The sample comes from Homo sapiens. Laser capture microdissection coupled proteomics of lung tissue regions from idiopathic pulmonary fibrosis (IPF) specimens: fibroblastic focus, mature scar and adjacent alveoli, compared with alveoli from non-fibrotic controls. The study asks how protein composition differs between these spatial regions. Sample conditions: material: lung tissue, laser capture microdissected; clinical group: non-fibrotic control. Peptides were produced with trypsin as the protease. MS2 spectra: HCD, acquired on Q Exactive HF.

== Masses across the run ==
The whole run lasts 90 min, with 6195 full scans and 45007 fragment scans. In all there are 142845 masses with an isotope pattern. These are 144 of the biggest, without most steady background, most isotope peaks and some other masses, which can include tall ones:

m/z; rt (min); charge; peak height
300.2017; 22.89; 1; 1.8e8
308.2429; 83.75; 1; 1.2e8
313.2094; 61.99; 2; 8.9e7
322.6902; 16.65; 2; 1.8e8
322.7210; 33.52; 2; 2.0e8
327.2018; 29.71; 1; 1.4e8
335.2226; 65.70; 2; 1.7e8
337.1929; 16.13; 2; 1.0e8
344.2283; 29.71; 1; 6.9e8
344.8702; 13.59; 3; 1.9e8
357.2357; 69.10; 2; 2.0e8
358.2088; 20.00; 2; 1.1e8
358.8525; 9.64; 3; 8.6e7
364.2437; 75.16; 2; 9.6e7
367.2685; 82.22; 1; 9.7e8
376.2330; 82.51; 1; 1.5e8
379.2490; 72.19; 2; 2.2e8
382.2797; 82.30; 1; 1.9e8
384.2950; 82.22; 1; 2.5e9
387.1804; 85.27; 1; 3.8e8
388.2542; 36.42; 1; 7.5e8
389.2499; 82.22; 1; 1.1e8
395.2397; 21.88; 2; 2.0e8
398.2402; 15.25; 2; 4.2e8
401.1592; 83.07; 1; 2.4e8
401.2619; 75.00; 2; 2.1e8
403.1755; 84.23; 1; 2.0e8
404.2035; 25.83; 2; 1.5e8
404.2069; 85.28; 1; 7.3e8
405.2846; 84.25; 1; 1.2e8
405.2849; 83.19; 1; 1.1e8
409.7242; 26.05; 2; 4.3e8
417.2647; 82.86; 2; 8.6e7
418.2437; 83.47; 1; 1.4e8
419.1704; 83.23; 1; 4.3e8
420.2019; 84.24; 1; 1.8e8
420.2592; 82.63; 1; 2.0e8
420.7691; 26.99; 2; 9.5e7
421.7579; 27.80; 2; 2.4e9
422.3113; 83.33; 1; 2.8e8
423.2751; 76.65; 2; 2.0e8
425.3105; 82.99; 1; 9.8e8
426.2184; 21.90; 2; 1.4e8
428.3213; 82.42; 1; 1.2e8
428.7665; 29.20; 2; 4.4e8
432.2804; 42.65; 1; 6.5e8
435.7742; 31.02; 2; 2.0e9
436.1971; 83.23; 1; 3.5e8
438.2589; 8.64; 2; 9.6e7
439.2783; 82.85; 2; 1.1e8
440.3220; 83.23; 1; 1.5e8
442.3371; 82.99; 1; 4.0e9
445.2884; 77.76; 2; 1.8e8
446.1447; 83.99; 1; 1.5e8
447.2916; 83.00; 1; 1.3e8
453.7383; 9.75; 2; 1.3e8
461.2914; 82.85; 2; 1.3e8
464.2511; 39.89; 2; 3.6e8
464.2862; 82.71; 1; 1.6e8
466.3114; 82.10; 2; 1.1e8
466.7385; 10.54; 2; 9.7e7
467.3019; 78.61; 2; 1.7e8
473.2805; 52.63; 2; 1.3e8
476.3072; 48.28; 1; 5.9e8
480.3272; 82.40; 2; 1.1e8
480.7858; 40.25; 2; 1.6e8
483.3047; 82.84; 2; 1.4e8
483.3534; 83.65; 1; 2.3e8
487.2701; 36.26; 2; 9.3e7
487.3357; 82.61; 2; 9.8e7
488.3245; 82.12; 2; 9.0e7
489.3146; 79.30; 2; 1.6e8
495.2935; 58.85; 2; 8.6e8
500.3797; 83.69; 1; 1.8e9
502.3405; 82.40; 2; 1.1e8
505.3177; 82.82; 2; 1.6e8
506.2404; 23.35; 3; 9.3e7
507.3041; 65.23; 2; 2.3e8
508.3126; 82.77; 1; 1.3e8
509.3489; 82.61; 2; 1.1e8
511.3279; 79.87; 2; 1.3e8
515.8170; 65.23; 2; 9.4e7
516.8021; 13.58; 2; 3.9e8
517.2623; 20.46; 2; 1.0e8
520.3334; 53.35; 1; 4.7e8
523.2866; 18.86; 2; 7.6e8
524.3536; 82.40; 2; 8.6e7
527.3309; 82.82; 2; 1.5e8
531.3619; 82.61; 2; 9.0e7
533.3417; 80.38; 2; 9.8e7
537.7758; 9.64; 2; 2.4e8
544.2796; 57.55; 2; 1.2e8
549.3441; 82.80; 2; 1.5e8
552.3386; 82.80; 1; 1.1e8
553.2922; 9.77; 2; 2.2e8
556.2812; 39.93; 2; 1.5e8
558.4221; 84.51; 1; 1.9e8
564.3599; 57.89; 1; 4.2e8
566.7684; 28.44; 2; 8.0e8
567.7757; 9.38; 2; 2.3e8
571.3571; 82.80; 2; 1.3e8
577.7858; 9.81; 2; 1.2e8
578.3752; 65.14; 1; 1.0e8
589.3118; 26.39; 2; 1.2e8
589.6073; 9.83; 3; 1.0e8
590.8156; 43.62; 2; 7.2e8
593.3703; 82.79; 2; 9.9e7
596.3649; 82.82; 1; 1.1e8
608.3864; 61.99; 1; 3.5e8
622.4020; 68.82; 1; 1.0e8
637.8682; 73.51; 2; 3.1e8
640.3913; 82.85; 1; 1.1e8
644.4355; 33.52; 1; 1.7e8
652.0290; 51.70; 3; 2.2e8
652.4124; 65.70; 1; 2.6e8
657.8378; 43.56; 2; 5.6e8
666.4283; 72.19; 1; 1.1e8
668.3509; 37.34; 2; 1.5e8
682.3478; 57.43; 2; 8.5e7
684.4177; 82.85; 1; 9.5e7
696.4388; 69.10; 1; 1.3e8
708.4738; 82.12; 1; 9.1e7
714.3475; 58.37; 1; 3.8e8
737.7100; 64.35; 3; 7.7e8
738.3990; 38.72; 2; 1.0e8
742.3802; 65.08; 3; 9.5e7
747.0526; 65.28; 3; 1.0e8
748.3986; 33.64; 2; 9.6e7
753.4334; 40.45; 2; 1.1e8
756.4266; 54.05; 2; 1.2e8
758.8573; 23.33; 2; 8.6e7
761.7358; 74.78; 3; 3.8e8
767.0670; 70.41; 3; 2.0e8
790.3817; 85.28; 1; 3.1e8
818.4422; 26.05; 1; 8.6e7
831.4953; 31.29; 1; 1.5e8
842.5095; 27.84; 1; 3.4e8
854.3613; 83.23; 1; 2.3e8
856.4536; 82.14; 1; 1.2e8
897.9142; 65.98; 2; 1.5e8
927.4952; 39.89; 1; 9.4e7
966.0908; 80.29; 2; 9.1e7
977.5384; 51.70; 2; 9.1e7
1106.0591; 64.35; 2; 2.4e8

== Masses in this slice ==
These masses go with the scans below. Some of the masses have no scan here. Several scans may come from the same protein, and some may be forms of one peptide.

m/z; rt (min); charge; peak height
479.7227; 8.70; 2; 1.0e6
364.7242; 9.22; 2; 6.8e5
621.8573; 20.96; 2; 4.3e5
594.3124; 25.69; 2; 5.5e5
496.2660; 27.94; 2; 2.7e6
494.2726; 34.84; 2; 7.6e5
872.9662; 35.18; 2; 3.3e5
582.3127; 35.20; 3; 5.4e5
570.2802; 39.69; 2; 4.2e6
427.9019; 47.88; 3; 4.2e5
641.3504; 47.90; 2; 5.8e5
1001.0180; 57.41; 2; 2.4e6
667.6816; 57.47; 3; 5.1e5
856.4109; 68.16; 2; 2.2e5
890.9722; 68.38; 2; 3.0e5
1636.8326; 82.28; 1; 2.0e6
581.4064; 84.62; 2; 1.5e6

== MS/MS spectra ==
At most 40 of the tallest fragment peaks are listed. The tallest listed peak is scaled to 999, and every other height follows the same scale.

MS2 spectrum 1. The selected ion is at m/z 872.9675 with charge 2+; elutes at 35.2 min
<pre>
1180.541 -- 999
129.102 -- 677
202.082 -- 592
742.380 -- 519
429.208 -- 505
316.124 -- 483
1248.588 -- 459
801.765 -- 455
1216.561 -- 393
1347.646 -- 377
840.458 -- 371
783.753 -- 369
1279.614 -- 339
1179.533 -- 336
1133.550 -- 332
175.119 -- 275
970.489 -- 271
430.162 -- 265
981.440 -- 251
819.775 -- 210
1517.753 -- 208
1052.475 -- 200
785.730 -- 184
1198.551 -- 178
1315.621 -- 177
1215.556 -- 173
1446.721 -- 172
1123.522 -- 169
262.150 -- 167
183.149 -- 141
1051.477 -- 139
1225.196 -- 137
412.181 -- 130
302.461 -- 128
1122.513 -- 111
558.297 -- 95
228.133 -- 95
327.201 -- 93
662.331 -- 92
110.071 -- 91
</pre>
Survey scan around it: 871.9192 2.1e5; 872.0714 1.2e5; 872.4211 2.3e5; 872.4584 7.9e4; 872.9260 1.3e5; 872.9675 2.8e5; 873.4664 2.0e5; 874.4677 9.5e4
Interpretation: KVAVVDYVEPSPQGTR
Match confidence: 99%
From: Thioredoxin reductase 2, mitochondrial (TXNRD2, Q9NNW7)
Peak identities:
y1 175.119
y5 558.297
y7 742.380
y9 970.489
y10 1133.550
y11 1248.588
y12 1347.646
y13 1446.721
y14 1517.753

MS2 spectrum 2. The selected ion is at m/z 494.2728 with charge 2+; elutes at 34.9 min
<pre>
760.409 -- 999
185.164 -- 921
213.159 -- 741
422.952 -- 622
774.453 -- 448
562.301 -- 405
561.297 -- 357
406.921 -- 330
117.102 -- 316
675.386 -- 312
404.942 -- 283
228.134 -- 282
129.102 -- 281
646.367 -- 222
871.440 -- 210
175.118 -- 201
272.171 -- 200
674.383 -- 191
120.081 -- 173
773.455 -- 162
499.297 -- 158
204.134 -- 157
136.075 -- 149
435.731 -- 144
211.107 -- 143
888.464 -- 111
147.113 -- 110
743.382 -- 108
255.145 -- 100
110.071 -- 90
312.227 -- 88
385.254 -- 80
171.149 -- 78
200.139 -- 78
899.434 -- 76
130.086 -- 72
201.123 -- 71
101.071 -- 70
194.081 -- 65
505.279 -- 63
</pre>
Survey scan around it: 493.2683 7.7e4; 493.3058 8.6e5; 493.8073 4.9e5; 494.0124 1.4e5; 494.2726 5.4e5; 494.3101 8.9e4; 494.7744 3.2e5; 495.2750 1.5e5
Interpretation: VQNFNLPR
Match confidence: 99%
From: Guanylate-binding protein 5 (GBP5, Q96PP8)
Peak identities:
imm Q 101.071
imm F 120.081
y1 175.118
a2 200.139
b2-NH3 211.107
b2 228.134
y2-NH3 255.145
y2 272.171
y3 385.254
y4 499.297
y5 646.367
y6-NH3 743.382
y6 760.409
y7-NH3 871.440
y7 888.464
Likely also present: LVVLGSGGVGK (2+, m/z 493.31): y1 147.113, y2 204.134, b2 213.159, b3 312.227, y7 561.297, y8 674.383, y9 773.455

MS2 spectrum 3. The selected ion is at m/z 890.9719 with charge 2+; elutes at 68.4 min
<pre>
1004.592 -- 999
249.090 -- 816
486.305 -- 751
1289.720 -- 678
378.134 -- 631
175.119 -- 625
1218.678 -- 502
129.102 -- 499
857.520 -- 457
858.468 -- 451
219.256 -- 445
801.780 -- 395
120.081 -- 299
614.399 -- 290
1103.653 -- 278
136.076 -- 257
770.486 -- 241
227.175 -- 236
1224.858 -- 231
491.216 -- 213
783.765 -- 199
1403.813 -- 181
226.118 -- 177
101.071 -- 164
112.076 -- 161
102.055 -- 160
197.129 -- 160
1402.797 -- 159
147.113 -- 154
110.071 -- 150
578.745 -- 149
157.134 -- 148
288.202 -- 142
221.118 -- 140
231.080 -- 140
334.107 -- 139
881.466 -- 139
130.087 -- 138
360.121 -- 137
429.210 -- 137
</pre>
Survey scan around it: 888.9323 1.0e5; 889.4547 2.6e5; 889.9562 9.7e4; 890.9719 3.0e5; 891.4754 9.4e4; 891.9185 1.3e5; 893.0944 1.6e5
Interpretation: M[Oxidation]TELADVFSGVKPLTR with an M+1 precursor
Match confidence: 99%
From: WASH complex subunit 5 (WASHC5, Q12768)
Peak identities:
imm E 102.055
imm F 120.081
y1 175.119
b2-H2O 231.080
b2 249.090
b3-H2O 360.121
b3 378.134
y4 486.305
b4 491.216
y5 614.399
y7 770.486
y8 857.520
precursor-CH4SO^2 858.468
precursor-H2O^2 881.466
y9 1004.592
y10 1103.653
y11 1218.678
y12 1289.720
y13 1402.797

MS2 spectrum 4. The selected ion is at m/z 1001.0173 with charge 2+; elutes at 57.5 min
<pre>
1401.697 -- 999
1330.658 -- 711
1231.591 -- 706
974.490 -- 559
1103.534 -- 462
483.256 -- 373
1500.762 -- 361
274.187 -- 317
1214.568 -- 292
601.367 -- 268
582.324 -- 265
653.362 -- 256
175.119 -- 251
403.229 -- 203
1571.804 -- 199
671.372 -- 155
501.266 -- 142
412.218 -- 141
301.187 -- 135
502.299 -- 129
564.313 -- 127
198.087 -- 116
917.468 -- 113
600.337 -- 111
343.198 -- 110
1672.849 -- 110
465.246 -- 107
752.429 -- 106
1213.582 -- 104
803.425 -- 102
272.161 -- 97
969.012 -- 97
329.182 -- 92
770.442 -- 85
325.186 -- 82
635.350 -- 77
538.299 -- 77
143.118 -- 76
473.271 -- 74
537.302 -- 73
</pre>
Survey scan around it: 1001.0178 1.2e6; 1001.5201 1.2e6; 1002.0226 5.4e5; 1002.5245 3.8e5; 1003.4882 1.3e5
Interpretation: GTGLTAVAVQEGNSDVVEVR
Match confidence: 99%
From: Sushi domain-containing protein 2 (SUSD2, Q9UGT4)
Peak identities:
y1 175.119
b3-H2O 198.087
int TGL 272.161
y2 274.187
a4 301.187
b4 329.182
int GLTA 343.198
y3 403.229
b5-H2O 412.218
a6 473.271
b6-H2O 483.256
b6 501.266
y4 502.299
b7-H2O 582.324
b7 600.337
y5 601.367
b8-H2O 653.362
b8 671.372
b9-H2O 752.429
b9 770.442
y7 803.425
y8 917.468
y9 974.490
y10 1103.534
y11-H2O 1213.582
y11-NH3 1214.568
y11 1231.591
y12 1330.658
y13 1401.697
y14 1500.762
y15 1571.804
y16 1672.849

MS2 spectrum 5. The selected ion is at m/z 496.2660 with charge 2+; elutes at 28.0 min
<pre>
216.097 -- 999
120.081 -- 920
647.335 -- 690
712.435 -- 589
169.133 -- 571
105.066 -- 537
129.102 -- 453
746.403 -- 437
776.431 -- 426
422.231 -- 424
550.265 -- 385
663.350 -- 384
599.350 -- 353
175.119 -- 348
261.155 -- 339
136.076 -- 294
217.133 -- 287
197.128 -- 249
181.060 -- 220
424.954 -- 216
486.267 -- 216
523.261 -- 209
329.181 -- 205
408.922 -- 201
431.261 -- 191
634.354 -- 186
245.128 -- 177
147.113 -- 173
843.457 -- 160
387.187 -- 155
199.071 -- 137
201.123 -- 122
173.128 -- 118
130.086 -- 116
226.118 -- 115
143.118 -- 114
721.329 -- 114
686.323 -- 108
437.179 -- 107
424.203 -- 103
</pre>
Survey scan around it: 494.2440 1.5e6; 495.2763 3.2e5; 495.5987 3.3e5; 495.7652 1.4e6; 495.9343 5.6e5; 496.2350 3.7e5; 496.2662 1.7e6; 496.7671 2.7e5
Interpretation: SQLLIM[Oxidation]DR
Match confidence: 99%
From: Syntaxin-binding protein 2 (STXBP2, Q15833)
Peak identities:
y1 175.119
b2-NH3 199.071
b2 216.097
b3 329.181
y3 437.179
y4-CH4SO 486.267
y4 550.265
y5-CH4SO 599.350
y5 663.350
y6-CH4SO 712.435
y6 776.431
Likely also present: FPVTDAVNK (2+, m/z 495.77): y1 147.113, b2 245.128, y2 261.155, y4 431.261, y6 647.335, y7 746.403, y8 843.457

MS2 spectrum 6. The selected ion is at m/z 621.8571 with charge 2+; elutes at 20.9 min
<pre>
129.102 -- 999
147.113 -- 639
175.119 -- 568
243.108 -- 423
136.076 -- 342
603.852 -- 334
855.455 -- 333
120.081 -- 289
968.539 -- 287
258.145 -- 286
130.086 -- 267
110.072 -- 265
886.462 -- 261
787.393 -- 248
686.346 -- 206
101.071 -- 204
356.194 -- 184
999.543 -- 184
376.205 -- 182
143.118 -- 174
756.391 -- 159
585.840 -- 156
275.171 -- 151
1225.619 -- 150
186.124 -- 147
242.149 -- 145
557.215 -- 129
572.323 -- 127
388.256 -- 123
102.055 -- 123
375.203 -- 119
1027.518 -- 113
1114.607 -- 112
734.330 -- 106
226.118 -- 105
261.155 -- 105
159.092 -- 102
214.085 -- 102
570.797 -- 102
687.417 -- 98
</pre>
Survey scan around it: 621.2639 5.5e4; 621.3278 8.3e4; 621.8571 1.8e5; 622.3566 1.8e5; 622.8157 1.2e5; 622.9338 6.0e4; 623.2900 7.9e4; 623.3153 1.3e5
Interpretation: KGIQAEEVLQK
Match confidence: 99%
From: Guanylate-binding protein 5 (GBP5, Q96PP8)
Peak identities:
imm Q 101.071
imm E 102.055
y1-H2O 129.102
y1-NH3 130.086
y1 147.113
b2 186.124
y2-NH3 258.145
y2 275.171
y3 388.256
b7 756.391
b8 855.455
b9 968.539
y10 1114.607

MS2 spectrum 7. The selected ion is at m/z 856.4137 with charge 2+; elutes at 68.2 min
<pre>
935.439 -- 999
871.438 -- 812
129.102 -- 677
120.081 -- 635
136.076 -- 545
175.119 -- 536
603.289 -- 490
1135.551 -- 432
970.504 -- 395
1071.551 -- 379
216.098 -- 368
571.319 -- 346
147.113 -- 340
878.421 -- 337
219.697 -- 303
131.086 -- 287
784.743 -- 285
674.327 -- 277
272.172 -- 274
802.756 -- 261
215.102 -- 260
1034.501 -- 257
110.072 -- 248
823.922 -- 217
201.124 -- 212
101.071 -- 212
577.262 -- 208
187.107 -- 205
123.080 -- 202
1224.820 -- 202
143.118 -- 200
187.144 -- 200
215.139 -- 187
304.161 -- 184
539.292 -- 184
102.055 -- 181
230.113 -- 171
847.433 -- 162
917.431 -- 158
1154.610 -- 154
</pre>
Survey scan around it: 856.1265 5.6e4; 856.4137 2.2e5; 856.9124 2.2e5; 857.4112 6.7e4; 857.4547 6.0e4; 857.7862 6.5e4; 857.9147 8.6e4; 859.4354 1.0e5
Interpretation: DVTNFTVGGFAPM[Oxidation]SPR
Match confidence: 99%
From: Transcription elongation factor SPT5 (SUPT5H, O00267)
Peak identities:
imm F 120.081
y1 175.119
a2 187.107
b2 215.102
y2 272.172
y5-CH4SO 539.292
b5 577.262
y5 603.289
y6 674.327
y9-CH4SO 871.438
y8 878.421
y9-H2O 917.431
y9 935.439
y10-CH4SO 970.504
y10 1034.501
y11-CH4SO 1071.551
y11 1135.551

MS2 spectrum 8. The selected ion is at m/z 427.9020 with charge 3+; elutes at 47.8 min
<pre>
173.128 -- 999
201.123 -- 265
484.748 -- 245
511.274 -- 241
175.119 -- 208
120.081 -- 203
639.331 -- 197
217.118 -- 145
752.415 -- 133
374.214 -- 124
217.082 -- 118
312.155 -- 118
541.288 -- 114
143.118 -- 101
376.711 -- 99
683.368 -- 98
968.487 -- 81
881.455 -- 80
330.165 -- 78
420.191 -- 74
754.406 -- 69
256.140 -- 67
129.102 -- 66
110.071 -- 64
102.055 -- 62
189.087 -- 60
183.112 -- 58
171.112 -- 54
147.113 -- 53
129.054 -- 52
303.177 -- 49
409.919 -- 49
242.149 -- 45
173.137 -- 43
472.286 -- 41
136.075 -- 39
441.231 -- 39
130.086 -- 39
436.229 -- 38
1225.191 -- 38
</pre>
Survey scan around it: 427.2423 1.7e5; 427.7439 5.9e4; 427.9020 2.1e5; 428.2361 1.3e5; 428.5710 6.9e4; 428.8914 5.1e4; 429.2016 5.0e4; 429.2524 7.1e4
Interpretation: SLLSELQHAQR
Match confidence: 99%
From: Guanylate-binding protein 5 (GBP5, Q96PP8)
Peak identities:
imm E 102.055
imm H 110.071
a2 173.128
y1 175.119
b2-H2O 183.112
int SE-CO 189.087
b2 201.123
int SE 217.082
int LQ 242.149
y4^2 256.140
y2 303.177
int LSE-H2O 312.155
int LSE 330.165
y3 374.214
y6^2 376.711
y7^2 441.231
y8^2 484.748
y4 511.274
y9^2 541.288
y5 639.331
y6 752.415
y7 881.455
y8 968.487

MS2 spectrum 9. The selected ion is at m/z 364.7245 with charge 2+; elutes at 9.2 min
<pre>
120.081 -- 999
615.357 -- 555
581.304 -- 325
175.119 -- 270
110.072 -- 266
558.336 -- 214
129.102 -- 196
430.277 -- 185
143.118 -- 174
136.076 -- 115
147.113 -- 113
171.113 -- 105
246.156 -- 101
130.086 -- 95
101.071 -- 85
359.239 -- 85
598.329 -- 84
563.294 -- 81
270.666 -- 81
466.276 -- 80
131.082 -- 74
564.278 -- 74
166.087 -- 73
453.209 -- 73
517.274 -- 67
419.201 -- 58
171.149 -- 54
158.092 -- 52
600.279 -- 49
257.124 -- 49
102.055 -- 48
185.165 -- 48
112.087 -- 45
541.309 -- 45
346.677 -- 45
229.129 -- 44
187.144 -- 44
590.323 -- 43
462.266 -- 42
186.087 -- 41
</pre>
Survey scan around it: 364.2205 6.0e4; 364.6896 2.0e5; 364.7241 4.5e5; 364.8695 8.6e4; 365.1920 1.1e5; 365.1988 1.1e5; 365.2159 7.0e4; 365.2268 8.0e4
Interpretation: IGQAIAR
Match confidence: 85%
Could also be: LGQAIAR (confidence 10%)
Mass alone cannot separate the I and L versions.
From: Glyoxylate reductase/hydroxypyruvate reductase (GRHPR, Q9UBQ7)
Peak identities, taking the likeliest candidate:
imm Q 101.071
imm R-NH3 112.087
a2 143.118
y1-NH3 158.092
b2 171.113
y1 175.119
y2-NH3 229.129
y2 246.156
int GQA 257.124
y3 359.239
y4 430.277
y5-NH3 541.309
y5 558.336
y6-NH3 598.329
y6 615.357

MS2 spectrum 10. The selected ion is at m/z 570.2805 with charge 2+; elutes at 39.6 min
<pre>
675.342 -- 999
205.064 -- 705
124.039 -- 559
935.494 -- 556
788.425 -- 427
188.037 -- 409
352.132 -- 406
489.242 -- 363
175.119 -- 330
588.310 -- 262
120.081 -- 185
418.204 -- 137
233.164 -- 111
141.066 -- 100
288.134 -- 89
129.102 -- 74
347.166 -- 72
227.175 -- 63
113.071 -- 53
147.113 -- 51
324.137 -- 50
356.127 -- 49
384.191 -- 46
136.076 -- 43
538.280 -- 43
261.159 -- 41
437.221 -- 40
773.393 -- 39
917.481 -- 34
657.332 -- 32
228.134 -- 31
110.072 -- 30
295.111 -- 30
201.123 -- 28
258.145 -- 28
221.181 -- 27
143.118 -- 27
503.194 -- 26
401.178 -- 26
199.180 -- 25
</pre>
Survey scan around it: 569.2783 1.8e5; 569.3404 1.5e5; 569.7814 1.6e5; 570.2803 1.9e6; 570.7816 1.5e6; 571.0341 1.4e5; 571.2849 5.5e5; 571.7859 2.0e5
Interpretation: GM[Oxidation]FLSVAAGDR
Match confidence: 99%
From: Sushi domain-containing protein 2 (SUSD2, Q9UGT4)
Peak identities:
imm F 120.081
b2-CH4SO 141.066
y1 175.119
int LS 201.123
b2 205.064
int FL-CO 233.164
int SVA 258.145
int FL 261.159
b3-CH4SO 288.134
int M[Oxidation]F 295.111
a3 324.137
y3 347.166
b3 352.132
y4-NH3 401.178
y4 418.204
y5 489.242
precursor-CH4SO^2 538.280
y6 588.310
y7-H2O 657.332
y7 675.342
y8 788.425
y9-H2O 917.481
y9 935.494

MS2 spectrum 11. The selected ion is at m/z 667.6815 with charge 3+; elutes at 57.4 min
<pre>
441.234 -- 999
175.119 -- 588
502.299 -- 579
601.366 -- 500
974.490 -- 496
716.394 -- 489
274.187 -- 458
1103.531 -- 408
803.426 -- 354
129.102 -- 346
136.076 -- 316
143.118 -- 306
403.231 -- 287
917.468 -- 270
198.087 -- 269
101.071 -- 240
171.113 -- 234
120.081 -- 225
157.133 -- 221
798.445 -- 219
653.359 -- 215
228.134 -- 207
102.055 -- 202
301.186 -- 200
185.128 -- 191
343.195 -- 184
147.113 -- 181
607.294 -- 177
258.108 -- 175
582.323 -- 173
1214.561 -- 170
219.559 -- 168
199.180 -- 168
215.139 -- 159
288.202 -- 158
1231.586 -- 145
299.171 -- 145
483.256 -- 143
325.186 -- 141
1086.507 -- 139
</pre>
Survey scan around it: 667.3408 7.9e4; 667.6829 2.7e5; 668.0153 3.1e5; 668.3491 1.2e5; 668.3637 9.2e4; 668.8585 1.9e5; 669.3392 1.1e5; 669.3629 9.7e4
Same neutral mass as scan 4, at another charge and at about the same time. Recurring here: scan 4's y3, y4, y5, y7, y8, y9, y10 and y11.
Interpretation: GTGLTAVAVQEGNSDVVEVR
Match confidence: 99%
From: Sushi domain-containing protein 2 (SUSD2, Q9UGT4)
Peak identities:
imm Q 101.071
imm E 102.055
int GL-CO 143.118
int GL 171.113
y1 175.119
b3-H2O 198.087
int LT 215.139
int VQ 228.134
int QE 258.108
y2 274.187
int AVQ 299.171
y5^2 301.186
int GLTA 343.195
y3 403.231
b6-H2O 483.256
y4 502.299
b7-H2O 582.323
y5 601.366
y11-H2O^2 607.294
b8-H2O 653.359
y6 716.394
y7 803.426
y8 917.468
y9 974.490
y10-NH3 1086.507
y10 1103.531
y11-NH3 1214.561
y11 1231.586

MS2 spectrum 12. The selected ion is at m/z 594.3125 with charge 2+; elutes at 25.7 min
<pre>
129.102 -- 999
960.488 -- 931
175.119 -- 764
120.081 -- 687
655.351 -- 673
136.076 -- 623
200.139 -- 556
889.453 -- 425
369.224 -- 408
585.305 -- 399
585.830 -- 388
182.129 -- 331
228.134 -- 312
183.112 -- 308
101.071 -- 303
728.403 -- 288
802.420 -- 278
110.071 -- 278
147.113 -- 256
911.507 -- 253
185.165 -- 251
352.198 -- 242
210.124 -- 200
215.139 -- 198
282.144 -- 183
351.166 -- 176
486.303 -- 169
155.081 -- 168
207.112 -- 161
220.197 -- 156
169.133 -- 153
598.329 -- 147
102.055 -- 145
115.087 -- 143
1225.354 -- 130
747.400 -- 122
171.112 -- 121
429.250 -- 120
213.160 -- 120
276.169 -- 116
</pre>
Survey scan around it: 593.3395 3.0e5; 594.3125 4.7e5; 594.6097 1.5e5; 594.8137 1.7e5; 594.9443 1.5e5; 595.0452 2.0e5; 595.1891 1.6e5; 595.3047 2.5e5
Interpretation: QVASFGSAAPPR
Match confidence: 99%
From: Protein mono-ADP-ribosyltransferase PARP4 (PARP4, Q9UKK3)
Peak identities:
a1 101.071
imm F 120.081
int VA 171.112
y1 175.119
a2 200.139
b2-H2O 210.124
b2 228.134
b3-NH3 282.144
y3-NH3 352.198
y3 369.224
precursor-H2O^2 585.305
y6 598.329
y7 655.351
y8 802.420
y9 889.453
y10 960.488

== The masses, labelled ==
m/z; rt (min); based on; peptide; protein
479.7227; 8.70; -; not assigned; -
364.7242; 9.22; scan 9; IGQAIAR; GRHPR
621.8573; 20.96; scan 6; KGIQAEEVLQK; GBP5
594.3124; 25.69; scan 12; QVASFGSAAPPR; PARP4
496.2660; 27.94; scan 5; SQLLIM[Oxidation]DR; STXBP2
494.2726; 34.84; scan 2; VQNFNLPR; GBP5
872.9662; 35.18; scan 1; KVAVVDYVEPSPQGTR; TXNRD2
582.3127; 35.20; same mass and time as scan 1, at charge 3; KVAVVDYVEPSPQGTR; TXNRD2
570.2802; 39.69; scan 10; GM[Oxidation]FLSVAAGDR; SUSD2
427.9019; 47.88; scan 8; SLLSELQHAQR; GBP5
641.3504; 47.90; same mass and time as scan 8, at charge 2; SLLSELQHAQR; GBP5
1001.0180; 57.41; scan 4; GTGLTAVAVQEGNSDVVEVR; SUSD2
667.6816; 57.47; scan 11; GTGLTAVAVQEGNSDVVEVR; SUSD2
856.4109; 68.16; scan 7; DVTNFTVGGFAPM[Oxidation]SPR; SUPT5H
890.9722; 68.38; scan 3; M[Oxidation]TELADVFSGVKPLTR with an M+1 precursor; WASHC5
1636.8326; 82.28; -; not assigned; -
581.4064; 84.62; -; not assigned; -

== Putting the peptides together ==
- Scans 2, 6 and 8: 3 peptides of Guanylate-binding protein 5 (GBP5, Q96PP8). These scans cover residues 214-221, 451-461 and 565-575 of its 586 residues.
- Scans 4, 10 and 11: 2 peptides of Sushi domain-containing protein 2 (SUSD2, Q9UGT4). These scans cover residues 500-519 and 548-558 of its 822 residues.